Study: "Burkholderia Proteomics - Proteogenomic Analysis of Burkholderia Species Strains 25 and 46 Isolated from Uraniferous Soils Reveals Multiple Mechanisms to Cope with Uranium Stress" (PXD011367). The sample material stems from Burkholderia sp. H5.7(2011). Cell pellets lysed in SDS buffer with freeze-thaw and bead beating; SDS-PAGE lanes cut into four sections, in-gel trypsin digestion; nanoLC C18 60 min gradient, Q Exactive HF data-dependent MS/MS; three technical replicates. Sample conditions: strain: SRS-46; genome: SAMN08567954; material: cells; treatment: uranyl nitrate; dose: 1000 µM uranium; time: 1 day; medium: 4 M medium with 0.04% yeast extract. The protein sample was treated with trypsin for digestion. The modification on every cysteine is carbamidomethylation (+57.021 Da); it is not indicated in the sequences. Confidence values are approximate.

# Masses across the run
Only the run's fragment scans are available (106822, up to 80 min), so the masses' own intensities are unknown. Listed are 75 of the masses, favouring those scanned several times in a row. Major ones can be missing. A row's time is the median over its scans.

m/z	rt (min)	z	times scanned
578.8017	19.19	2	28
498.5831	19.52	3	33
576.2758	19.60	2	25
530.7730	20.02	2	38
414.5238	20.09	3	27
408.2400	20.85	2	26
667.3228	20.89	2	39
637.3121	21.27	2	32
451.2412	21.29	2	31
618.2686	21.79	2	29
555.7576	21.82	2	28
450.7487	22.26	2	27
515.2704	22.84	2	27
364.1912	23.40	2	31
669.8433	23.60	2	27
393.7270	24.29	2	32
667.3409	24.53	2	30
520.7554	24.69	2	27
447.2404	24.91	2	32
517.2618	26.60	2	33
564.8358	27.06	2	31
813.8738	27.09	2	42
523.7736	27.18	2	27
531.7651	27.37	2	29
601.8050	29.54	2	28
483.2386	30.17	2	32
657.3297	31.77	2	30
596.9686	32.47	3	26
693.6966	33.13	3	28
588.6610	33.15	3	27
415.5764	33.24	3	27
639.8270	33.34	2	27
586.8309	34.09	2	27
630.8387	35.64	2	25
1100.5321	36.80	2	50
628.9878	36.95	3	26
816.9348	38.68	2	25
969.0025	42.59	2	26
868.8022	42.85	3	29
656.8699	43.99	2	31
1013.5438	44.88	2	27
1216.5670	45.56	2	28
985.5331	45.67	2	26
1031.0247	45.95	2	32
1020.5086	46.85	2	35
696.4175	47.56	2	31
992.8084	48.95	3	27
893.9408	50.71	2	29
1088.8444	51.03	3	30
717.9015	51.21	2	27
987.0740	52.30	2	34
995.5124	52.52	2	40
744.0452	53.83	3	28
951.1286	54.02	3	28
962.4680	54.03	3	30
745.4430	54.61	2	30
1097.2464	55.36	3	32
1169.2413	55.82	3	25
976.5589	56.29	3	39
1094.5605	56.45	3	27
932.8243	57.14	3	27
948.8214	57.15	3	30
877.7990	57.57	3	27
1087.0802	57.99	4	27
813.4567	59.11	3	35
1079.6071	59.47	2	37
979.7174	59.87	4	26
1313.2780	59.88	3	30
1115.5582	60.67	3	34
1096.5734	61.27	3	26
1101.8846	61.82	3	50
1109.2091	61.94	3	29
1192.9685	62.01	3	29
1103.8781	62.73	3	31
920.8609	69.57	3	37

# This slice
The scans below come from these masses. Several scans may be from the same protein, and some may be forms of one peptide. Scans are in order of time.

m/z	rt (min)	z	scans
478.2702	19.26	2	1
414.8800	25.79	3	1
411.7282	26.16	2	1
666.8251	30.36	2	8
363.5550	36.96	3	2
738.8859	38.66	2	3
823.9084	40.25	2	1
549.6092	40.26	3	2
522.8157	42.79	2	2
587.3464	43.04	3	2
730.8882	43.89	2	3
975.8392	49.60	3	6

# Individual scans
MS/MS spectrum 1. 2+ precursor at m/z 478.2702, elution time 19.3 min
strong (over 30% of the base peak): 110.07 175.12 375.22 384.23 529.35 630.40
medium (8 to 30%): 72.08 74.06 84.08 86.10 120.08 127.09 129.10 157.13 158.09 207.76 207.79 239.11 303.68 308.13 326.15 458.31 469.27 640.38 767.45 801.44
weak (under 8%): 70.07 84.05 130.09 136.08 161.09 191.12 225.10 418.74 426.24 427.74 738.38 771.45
Sequences that fit:
* TSHTAIVAR, probability 99%
Source protein: Phosphoenolpyruvate-protein phosphotransferase (WS90_35245, A0A103U5M0, Burkholderia cepacia)
Ions assigned: {"72.08": "immonium V", "74.06": "a1", "86.10": "immonium L/I", "110.07": "immonium H", "158.09": "y1-NH3", "161.09": "a2", "175.12": "y1", "225.10": "SH internal", "239.11": "HT internal", "308.13": "b3-H2O", "326.15": "b3", "375.22": "y7-H2O++", "384.23": "y7++", "418.74": "y8-H2O++", "427.74": "y8++", "458.31": "y4", "469.27": "precursor-H2O++", "529.35": "y5", "630.40": "y6", "767.45": "y7"}

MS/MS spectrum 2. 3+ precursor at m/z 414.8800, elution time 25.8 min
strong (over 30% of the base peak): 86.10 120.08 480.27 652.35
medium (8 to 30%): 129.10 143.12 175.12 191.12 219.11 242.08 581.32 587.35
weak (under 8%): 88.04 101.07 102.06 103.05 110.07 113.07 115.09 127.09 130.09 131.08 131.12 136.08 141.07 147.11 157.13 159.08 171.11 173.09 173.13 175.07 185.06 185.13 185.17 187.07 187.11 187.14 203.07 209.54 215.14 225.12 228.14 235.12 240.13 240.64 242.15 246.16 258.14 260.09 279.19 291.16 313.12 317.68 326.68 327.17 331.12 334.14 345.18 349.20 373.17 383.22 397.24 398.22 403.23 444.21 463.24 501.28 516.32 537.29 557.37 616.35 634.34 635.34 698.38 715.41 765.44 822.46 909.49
Sequences that fit:
* FADSGIATPHAR, probability 99%
Source protein: Chemotaxis protein CheW (WT26_29560, A0A1B4Q1A7, Burkholderia cepacia)
Ions assigned: {"86.10": "immonium L/I", "88.04": "immonium D", "110.07": "immonium H", "120.08": "immonium F", "143.12": "GI-CO internal", "157.13": "IA-CO internal", "159.08": "AD-CO internal", "171.11": "GI internal", "173.09": "AT internal", "175.07": "DS-CO internal", "175.12": "y1", "185.06": "DS-H2O internal", "185.13": "IA internal", "187.07": "AD internal", "191.12": "a2", "203.07": "DS internal", "219.11": "b2", "235.12": "PH internal", "240.13": "SGI-H2O internal", "240.64": "y4++", "242.08": "DSG-H2O internal", "242.15": "GIA internal", "246.16": "y2", "258.14": "SGI internal", "260.09": "DSG internal", "291.16": "y5++", "317.68": "y6-H2O++", "326.68": "y6++", "331.12": "ADSG internal", "334.14": "b3", "373.17": "DSGI internal", "383.22": "y3", "463.24": "y4-NH3", "480.27": "y4", "581.32": "y5", "634.34": "y6-H2O", "652.35": "y6", "765.44": "y7", "822.46": "y8", "909.49": "y9"}

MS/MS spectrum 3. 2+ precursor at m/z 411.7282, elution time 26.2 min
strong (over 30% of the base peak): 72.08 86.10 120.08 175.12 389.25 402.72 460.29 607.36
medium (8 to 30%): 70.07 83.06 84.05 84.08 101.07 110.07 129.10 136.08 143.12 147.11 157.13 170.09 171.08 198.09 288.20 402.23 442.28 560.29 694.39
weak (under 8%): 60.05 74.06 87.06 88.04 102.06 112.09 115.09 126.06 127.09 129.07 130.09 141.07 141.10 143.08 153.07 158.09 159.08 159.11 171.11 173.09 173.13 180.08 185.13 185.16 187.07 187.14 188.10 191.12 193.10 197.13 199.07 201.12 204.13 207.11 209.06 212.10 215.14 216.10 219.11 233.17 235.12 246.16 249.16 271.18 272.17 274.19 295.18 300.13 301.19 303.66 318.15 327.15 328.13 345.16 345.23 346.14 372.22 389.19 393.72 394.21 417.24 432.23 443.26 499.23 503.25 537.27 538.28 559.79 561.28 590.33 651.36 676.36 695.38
Sequences that fit:
* QSFATIR, probability 99%
Source protein: Precorrin-8X methylmutase family protein (DM43_3620, A0AA88Z5S3, Burkholderia cepacia)
Ions assigned: {"60.05": "immonium S", "74.06": "immonium T", "84.05": "immonium Q-NH3", "86.10": "immonium L/I", "101.07": "a1", "112.09": "immonium R-NH3", "120.08": "immonium F", "158.09": "y1-NH3", "173.09": "AT internal", "175.12": "y1", "187.14": "TI-CO internal", "188.10": "a2", "191.12": "FA-CO internal", "197.13": "TI-H2O internal", "198.09": "b2-H2O", "199.07": "b2-NH3", "215.14": "TI internal", "216.10": "b2", "219.11": "FA internal", "271.18": "y2-NH3", "288.20": "y2", "295.18": "y5-H2O++", "345.16": "b3-H2O", "346.14": "b3-NH3", "372.22": "y3-NH3", "389.25": "y3", "402.72": "precursor-H2O++", "442.28": "y4-H2O", "443.26": "y4-NH3", "460.29": "y4", "590.33": "y5-NH3", "607.36": "y5", "694.39": "y6"}

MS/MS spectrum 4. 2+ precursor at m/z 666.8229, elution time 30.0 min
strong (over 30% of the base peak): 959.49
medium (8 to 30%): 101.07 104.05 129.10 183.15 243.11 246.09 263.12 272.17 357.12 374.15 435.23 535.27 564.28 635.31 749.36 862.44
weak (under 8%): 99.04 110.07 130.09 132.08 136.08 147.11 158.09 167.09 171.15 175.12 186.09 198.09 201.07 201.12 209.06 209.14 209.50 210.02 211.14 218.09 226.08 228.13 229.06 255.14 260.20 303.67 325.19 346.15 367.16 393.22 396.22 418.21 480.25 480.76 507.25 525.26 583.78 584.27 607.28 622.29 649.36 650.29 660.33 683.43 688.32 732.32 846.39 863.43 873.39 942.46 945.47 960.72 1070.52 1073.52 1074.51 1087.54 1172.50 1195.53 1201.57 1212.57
Sequences that fit:
* MNQPINAEYPR, probability 99%
Source protein: Cytochrome C (WJ33_27360, A0A103RD79, Burkholderia ubonensis)
Ions assigned: {"101.07": "immonium Q", "104.05": "immonium M", "136.08": "immonium Y", "158.09": "y1-NH3", "175.12": "y1", "183.15": "PI-CO internal", "186.09": "NA internal", "211.14": "PI internal", "218.09": "a2", "228.13": "IN internal", "229.06": "b2-NH3", "243.11": "NQ internal", "246.09": "b2", "255.14": "y2-NH3", "272.17": "y2", "325.19": "PIN internal", "346.15": "a3", "357.12": "b3-NH3", "374.15": "b3", "396.22": "PINA internal", "418.21": "y3-NH3", "435.23": "y3", "480.25": "y8++", "535.27": "y9-H2O++", "564.28": "y4", "635.31": "y5", "688.32": "PINAEY internal", "749.36": "y6", "862.44": "y7", "942.46": "y8-NH3", "959.49": "y8", "1070.52": "y9-NH3", "1087.54": "y9"}

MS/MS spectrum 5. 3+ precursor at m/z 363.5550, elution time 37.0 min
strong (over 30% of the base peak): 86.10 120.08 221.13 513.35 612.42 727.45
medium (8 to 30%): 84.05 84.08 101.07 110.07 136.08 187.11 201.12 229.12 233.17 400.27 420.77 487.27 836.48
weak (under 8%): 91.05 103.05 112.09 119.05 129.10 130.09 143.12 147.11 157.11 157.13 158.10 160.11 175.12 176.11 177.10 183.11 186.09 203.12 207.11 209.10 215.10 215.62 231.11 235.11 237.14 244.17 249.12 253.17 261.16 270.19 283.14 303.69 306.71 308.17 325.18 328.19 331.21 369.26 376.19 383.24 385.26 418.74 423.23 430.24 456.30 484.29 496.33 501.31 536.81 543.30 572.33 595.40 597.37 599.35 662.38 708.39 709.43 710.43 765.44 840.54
Sequences that fit:
* TFIDVLRPK, probability 99%
Source protein: Enoyl-CoA hydratase (WK67_22390, A0AAU8UGL5, Burkholderia ubonensis)
Ions assigned: {"84.08": "immonium K-NH3", "86.10": "immonium L/I", "112.09": "immonium R-NH3", "120.08": "immonium F", "129.10": "y1-H2O", "130.09": "y1-NH3", "147.11": "y1", "187.11": "DV-CO internal", "201.12": "ID-CO internal", "215.10": "DV internal", "221.13": "a2", "229.12": "ID internal", "231.11": "b2-H2O", "233.17": "FI-CO internal", "244.17": "y2", "249.12": "b2", "261.16": "FI internal", "270.19": "LR internal", "306.71": "y5++", "328.19": "IDV internal", "369.26": "VLR internal", "376.19": "FID internal", "383.24": "y3-NH3", "400.27": "y3", "420.77": "y7++", "496.33": "y4-NH3", "513.35": "y4", "595.40": "y5-NH3", "612.42": "y5", "709.43": "y6-H2O", "727.45": "y6", "840.54": "y7"}

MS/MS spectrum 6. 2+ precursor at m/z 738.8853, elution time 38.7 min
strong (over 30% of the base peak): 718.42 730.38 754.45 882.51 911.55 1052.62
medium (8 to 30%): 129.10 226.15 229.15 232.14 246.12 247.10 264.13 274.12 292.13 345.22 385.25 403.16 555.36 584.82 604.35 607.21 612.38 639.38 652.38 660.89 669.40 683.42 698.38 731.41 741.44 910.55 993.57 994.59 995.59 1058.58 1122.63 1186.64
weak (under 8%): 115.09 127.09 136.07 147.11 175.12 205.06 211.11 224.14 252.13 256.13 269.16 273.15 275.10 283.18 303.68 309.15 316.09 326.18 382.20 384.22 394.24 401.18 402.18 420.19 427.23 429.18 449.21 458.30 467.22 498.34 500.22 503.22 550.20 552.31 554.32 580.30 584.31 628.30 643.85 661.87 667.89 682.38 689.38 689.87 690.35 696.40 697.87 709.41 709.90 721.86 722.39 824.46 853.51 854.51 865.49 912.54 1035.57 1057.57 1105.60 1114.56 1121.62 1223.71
Sequences that fit:
* QYQM[Oxidation]GLANPLLGR, probability 99%
Source protein: Cytochrome C (WJ33_27360, A0A103RD79, Burkholderia ubonensis)
Ions assigned: {"136.07": "immonium Y", "175.12": "y1", "232.14": "y2", "264.13": "a2", "274.12": "b2-H2O", "275.10": "b2-NH3", "292.13": "b2", "345.22": "y3", "402.18": "b3-H2O", "403.16": "b3-NH3", "420.19": "b3", "458.30": "y4", "550.20": "b4-NH3", "555.36": "y5", "607.21": "b5-NH3", "652.38": "y6-NH3", "669.40": "y6", "853.51": "y8", "910.55": "y9", "1057.57": "y10"}

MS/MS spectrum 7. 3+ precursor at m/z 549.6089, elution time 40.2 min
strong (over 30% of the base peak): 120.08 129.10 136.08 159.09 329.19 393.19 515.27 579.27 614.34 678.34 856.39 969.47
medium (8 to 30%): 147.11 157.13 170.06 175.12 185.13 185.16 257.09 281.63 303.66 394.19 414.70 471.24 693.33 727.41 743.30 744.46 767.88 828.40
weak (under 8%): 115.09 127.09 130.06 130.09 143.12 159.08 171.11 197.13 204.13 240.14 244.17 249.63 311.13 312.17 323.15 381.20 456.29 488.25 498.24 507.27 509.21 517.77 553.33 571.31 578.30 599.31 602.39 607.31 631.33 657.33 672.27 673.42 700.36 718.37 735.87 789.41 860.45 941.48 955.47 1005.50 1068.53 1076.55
Sequences that fit:
* LAGQHADYLVWAM[Oxidation]R, probability 99%
Source protein: Cytochrome C (WJ33_27360, A0A103RD79, Burkholderia ubonensis)
Ions assigned: {"136.08": "immonium Y", "157.13": "a2", "159.09": "immonium W", "175.12": "y1", "185.13": "b2", "281.63": "y4-NH3++", "323.15": "GQH internal", "329.19": "y3-CH4SO", "393.19": "y3", "507.27": "b5", "515.27": "y4-CH4SO", "578.30": "b6", "579.27": "y4", "614.34": "y5-CH4SO", "678.34": "y5", "693.33": "b7", "828.40": "a8", "856.39": "b8", "941.48": "a9", "969.47": "b9", "1076.55": "y9-CH4SO"}

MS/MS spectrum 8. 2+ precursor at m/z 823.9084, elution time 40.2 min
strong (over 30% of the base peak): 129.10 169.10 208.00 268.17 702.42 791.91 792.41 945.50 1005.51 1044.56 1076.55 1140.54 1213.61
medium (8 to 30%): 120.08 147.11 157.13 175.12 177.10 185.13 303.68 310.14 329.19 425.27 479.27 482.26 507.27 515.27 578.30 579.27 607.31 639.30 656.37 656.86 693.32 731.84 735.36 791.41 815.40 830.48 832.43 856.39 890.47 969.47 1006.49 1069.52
The same neutral mass as scan 7, in a different charge state and at about the same time. The peaks in common include scan 7's b2, b5, b6, b7, b8, b9, y1 and y4.
Sequences that fit:
* LAGQHADYLVWAM[Oxidation]R, probability 99%
Source protein: Cytochrome C (WJ33_27360, A0A103RD79, Burkholderia ubonensis)
Ions assigned: {"157.13": "a2", "175.12": "y1", "185.13": "b2", "329.19": "y3-CH4SO", "479.27": "a5", "507.27": "b5", "515.27": "y4-CH4SO", "578.30": "b6", "579.27": "y4", "639.30": "y10++", "693.32": "b7", "731.84": "y12++", "791.41": "y6", "791.91": "precursor-CH4SO++", "792.41": "precursor-CH4SO++ iso1", "815.40": "precursor-NH3++", "856.39": "b8", "969.47": "b9", "1005.51": "y8-CH4SO", "1069.52": "y8", "1076.55": "y9-CH4SO", "1140.54": "y9", "1213.61": "y10-CH4SO"}

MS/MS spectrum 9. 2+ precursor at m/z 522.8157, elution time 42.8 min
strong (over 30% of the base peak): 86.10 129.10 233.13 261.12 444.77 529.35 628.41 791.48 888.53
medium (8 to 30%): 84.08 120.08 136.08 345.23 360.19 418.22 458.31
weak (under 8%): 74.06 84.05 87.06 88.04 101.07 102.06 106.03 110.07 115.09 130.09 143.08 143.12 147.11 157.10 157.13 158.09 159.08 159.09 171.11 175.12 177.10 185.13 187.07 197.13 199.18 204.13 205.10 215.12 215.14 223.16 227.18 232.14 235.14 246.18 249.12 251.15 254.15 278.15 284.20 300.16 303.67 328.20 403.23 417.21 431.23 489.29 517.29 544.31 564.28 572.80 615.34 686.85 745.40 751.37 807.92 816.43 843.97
Sequences that fit:
* GVPYVALLGR, probability 99%
Source protein: Precorrin-8X methylmutase family protein (DM43_3620, A0AA88Z5S3, Burkholderia cepacia)
Ions assigned: {"86.10": "immonium L/I", "129.10": "a2", "136.08": "immonium Y", "143.12": "VA-CO internal", "157.10": "b2", "157.13": "AL-CO internal", "158.09": "y1-NH3", "171.11": "VA internal", "175.12": "y1", "185.13": "AL internal", "197.13": "VP internal", "199.18": "LL-CO internal", "215.12": "y2-NH3", "227.18": "LL internal", "232.14": "y2", "233.13": "PY-CO internal", "254.15": "b3", "261.12": "PY internal", "284.20": "VAL internal", "328.20": "y3-NH3", "345.23": "y3", "360.19": "VPY internal", "417.21": "b4", "431.23": "PYVA internal", "444.77": "y8++", "458.31": "y4", "529.35": "y5", "628.41": "y6", "791.48": "y7", "888.53": "y8"}

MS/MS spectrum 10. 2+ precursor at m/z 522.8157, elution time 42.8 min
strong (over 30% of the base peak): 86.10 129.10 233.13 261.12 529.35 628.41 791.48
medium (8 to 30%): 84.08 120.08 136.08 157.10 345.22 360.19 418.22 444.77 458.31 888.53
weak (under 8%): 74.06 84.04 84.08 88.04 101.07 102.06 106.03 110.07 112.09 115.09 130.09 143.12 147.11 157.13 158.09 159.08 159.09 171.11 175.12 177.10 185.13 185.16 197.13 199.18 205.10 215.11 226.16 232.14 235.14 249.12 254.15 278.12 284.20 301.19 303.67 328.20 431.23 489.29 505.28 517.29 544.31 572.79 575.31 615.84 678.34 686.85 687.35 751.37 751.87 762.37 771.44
Same precursor as scan 9 and at about the same time. Shared peaks include scan 9's y2, y3, y4, y5, y6, y7, y8 and y8++.
Sequences that fit:
* GVPYVALLGR, probability 99%
Source protein: Precorrin-8X methylmutase family protein (DM43_3620, A0AA88Z5S3, Burkholderia cepacia)
Ions assigned: {"86.10": "immonium L/I", "112.09": "immonium R-NH3", "129.10": "a2", "136.08": "immonium Y", "143.12": "VA-CO internal", "157.10": "b2", "157.13": "AL-CO internal", "158.09": "y1-NH3", "171.11": "VA internal", "175.12": "y1", "185.13": "AL internal", "197.13": "VP internal", "215.11": "y2-NH3", "226.16": "a3", "232.14": "y2", "233.13": "PY-CO internal", "254.15": "b3", "261.12": "PY internal", "284.20": "VAL internal", "328.20": "y3-NH3", "345.22": "y3", "360.19": "VPY internal", "431.23": "PYVA internal", "444.77": "y8++", "458.31": "y4", "529.35": "y5", "544.31": "PYVAL internal", "628.41": "y6", "791.48": "y7", "888.53": "y8"}

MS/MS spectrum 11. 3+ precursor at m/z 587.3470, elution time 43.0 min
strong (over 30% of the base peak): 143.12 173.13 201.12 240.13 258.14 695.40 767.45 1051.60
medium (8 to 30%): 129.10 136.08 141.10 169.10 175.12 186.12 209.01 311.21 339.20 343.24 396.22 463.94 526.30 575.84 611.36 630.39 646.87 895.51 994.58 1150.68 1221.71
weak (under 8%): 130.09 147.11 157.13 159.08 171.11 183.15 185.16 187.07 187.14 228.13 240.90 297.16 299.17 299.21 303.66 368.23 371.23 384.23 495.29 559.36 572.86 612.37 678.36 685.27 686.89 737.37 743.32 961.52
Sequences that fit:
* SLGIPAAVGVQHASALIR, probability 99%
Source protein: Phosphoenolpyruvate-protein phosphotransferase (WS90_35245, A0A103U5M0, Burkholderia cepacia)
Ions assigned: {"141.10": "PA-CO internal", "143.12": "LG-CO internal", "159.08": "AS internal", "169.10": "PA internal", "171.11": "LG internal", "173.13": "a2", "175.12": "y1", "201.12": "b2", "228.13": "VQ internal", "240.13": "b3-H2O", "258.14": "b3", "299.17": "AAVG internal", "339.20": "GIPA internal", "343.24": "a4", "371.23": "b4", "384.23": "y7++", "396.22": "PAAVG internal", "495.29": "PAAVGV internal", "526.30": "y10++", "559.36": "y5", "575.84": "y11++", "611.36": "y12++", "630.39": "y6", "646.87": "y13++", "686.89": "y14-NH3++", "695.40": "y14++", "767.45": "y7", "895.51": "y8", "994.58": "y9", "1051.60": "y10", "1150.68": "y11", "1221.71": "y12"}

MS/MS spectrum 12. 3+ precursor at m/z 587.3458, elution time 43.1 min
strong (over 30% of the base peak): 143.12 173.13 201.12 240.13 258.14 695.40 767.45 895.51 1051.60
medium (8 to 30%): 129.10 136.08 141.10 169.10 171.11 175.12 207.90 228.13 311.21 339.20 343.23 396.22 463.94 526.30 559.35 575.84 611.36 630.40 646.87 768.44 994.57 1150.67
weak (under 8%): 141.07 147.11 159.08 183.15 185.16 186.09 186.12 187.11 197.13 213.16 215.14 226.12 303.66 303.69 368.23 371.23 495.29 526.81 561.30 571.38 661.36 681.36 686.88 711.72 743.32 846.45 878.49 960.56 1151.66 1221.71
Same precursor as scan 11 and at about the same time. Shared peaks include scan 11's y10, y10++, y11, y11++, y12, y12++, y13++ and y14++.
Sequences that fit:
* SLGIPAAVGVQHASALIR, probability 99%
Source protein: Phosphoenolpyruvate-protein phosphotransferase (WS90_35245, A0A103U5M0, Burkholderia cepacia)
Ions assigned: {"141.07": "AS-H2O internal", "141.10": "PA-CO internal", "143.12": "LG-CO internal", "159.08": "AS internal", "169.10": "PA internal", "171.11": "LG internal", "173.13": "a2", "175.12": "y1", "201.12": "b2", "228.13": "VQ internal", "240.13": "b3-H2O", "258.14": "b3", "339.20": "GIPA internal", "343.23": "a4", "371.23": "b4", "396.22": "PAAVG internal", "495.29": "PAAVGV internal", "526.30": "y10++", "559.35": "y5", "575.84": "y11++", "611.36": "y12++", "630.40": "y6", "646.87": "y13++", "686.88": "y14-NH3++", "695.40": "y14++", "767.45": "y7", "878.49": "y8-NH3", "895.51": "y8", "994.57": "y9", "1051.60": "y10", "1150.67": "y11", "1221.71": "y12"}

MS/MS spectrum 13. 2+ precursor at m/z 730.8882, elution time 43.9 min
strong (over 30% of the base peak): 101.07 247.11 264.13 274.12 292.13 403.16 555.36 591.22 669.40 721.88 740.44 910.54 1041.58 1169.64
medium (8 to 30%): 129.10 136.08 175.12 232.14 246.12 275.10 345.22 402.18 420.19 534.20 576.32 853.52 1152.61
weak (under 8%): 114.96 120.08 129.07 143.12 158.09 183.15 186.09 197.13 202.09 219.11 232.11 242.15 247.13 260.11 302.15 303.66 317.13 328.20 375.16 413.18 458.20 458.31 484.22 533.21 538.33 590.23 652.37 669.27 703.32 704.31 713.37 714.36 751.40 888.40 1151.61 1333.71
Compared with scan 6, this peptide measures about 15.99 Da lighter. The peaks in common include scan 6's y1, y2, y3, y4, y5, y6, y8 and y9. Moved by the same mass: that scan's y10 to 1041.58.
Sequences that fit:
* QYQMGLANPLLGR, probability 99%
Source protein: Cytochrome C (WJ33_27360, A0A103RD79, Burkholderia ubonensis)
Ions assigned: {"101.07": "a1", "136.08": "immonium Y", "158.09": "y1-NH3", "175.12": "y1", "186.09": "AN internal", "232.14": "y2", "242.15": "GLA internal", "260.11": "QM internal", "264.13": "a2", "274.12": "b2-H2O", "275.10": "b2-NH3", "292.13": "b2", "302.15": "MGL internal", "317.13": "QMG internal", "328.20": "y3-NH3", "345.22": "y3", "402.18": "b3-H2O", "403.16": "b3-NH3", "420.19": "b3", "458.31": "y4", "533.21": "b4-H2O", "534.20": "b4-NH3", "538.33": "y5-NH3", "555.36": "y5", "590.23": "b5-H2O", "591.22": "b5-NH3", "652.37": "y6-NH3", "669.40": "y6", "703.32": "b6-H2O", "704.31": "b6-NH3", "721.88": "precursor-H2O++", "740.44": "y7", "853.52": "y8", "888.40": "b8-H2O", "910.54": "y9", "1041.58": "y10", "1152.61": "y11-NH3", "1169.64": "y11"}

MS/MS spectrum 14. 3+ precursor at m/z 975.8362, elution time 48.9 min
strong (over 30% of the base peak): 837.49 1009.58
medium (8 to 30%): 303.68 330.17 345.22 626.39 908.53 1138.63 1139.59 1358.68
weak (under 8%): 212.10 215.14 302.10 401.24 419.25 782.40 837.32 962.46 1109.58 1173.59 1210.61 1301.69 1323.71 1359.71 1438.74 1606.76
Sequences that fit:
* TIDVGADKPLEALDEGYETAPNPALGLR, probability 99%
Source protein: Phosphoenolpyruvate-protein phosphotransferase (WS90_35245, A0A103U5M0, Burkholderia cepacia)
Ions assigned: {"212.10": "PN internal", "215.14": "b2", "302.10": "DEG internal", "330.17": "b3", "345.22": "y3", "419.25": "y8++", "626.39": "y6", "782.40": "b8-H2O", "837.49": "y8", "908.53": "y9", "1009.58": "y10", "1138.63": "y11", "1139.59": "b11", "1210.61": "b12", "1301.69": "y12", "1323.71": "b13", "1438.74": "b14"}

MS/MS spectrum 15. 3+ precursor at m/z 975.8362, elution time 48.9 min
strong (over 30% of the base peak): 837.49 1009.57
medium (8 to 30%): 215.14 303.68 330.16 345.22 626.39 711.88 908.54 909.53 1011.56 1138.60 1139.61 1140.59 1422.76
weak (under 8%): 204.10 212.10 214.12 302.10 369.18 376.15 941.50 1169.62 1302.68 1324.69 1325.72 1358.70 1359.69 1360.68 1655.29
Same precursor as scan 14 and at about the same time. Recurring here: that scan's b2, b3, y3, y6, y8, y9, y10 and y11.
Sequences that fit:
* TIDVGADKPLEALDEGYETAPNPALGLR, probability 90%
Source protein: Phosphoenolpyruvate-protein phosphotransferase (WS90_35245, A0A103U5M0, Burkholderia cepacia)
Ions assigned: {"212.10": "PN internal", "215.14": "b2", "302.10": "DEG internal", "330.16": "b3", "345.22": "y3", "626.39": "y6", "837.49": "y8", "908.54": "y9", "1009.57": "y10", "1138.60": "y11", "1358.70": "y13", "1359.69": "y13 iso1"}

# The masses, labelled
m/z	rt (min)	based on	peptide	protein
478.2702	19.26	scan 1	TSHTAIVAR	Phosphoenolpyruvate-protein phosphotransferase (A0A103U5M0)
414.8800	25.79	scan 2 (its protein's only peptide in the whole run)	FADSGIATPHAR	Chemotaxis protein CheW (A0A1B4Q1A7) (rests on one peptide)
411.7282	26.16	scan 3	QSFATIR	Precorrin-8X methylmutase family protein (A0AA88Z5S3)
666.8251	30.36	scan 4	MNQPINAEYPR	Cytochrome C (A0A103RD79)
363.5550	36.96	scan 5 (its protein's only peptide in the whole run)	TFIDVLRPK	Enoyl-CoA hydratase (A0AAU8UGL5) (rests on one peptide)
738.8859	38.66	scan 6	QYQM[Oxidation]GLANPLLGR	Cytochrome C (A0A103RD79)
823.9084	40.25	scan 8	LAGQHADYLVWAM[Oxidation]R	Cytochrome C (A0A103RD79)
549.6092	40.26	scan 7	LAGQHADYLVWAM[Oxidation]R	Cytochrome C (A0A103RD79)
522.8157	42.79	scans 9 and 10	GVPYVALLGR	Precorrin-8X methylmutase family protein (A0AA88Z5S3)
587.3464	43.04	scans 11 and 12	SLGIPAAVGVQHASALIR	Phosphoenolpyruvate-protein phosphotransferase (A0A103U5M0)
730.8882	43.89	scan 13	QYQMGLANPLLGR	Cytochrome C (A0A103RD79)
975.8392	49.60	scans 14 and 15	TIDVGADKPLEALDEGYETAPNPALGLR	Phosphoenolpyruvate-protein phosphotransferase (A0A103U5M0)

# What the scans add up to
- Scans 1, 11, 12, 14 and 15: 3 peptides of Phosphoenolpyruvate-protein phosphotransferase (WS90_35245, A0A103U5M0, Burkholderia cepacia). These scans cover residues 196-222 and 342-369 of its 590 residues.
- Scans 3, 9 and 10: 2 peptides of Precorrin-8X methylmutase family protein (DM43_3620, A0AA88Z5S3, Burkholderia cepacia). These scans cover residues 14-20 and 180-189 of its 208 residues.
- Scans 4, 6, 7, 8 and 13: 3 peptides of Cytochrome C (WJ33_27360, A0A103RD79, Burkholderia ubonensis). These scans cover residues 47-84 of its 119 residues.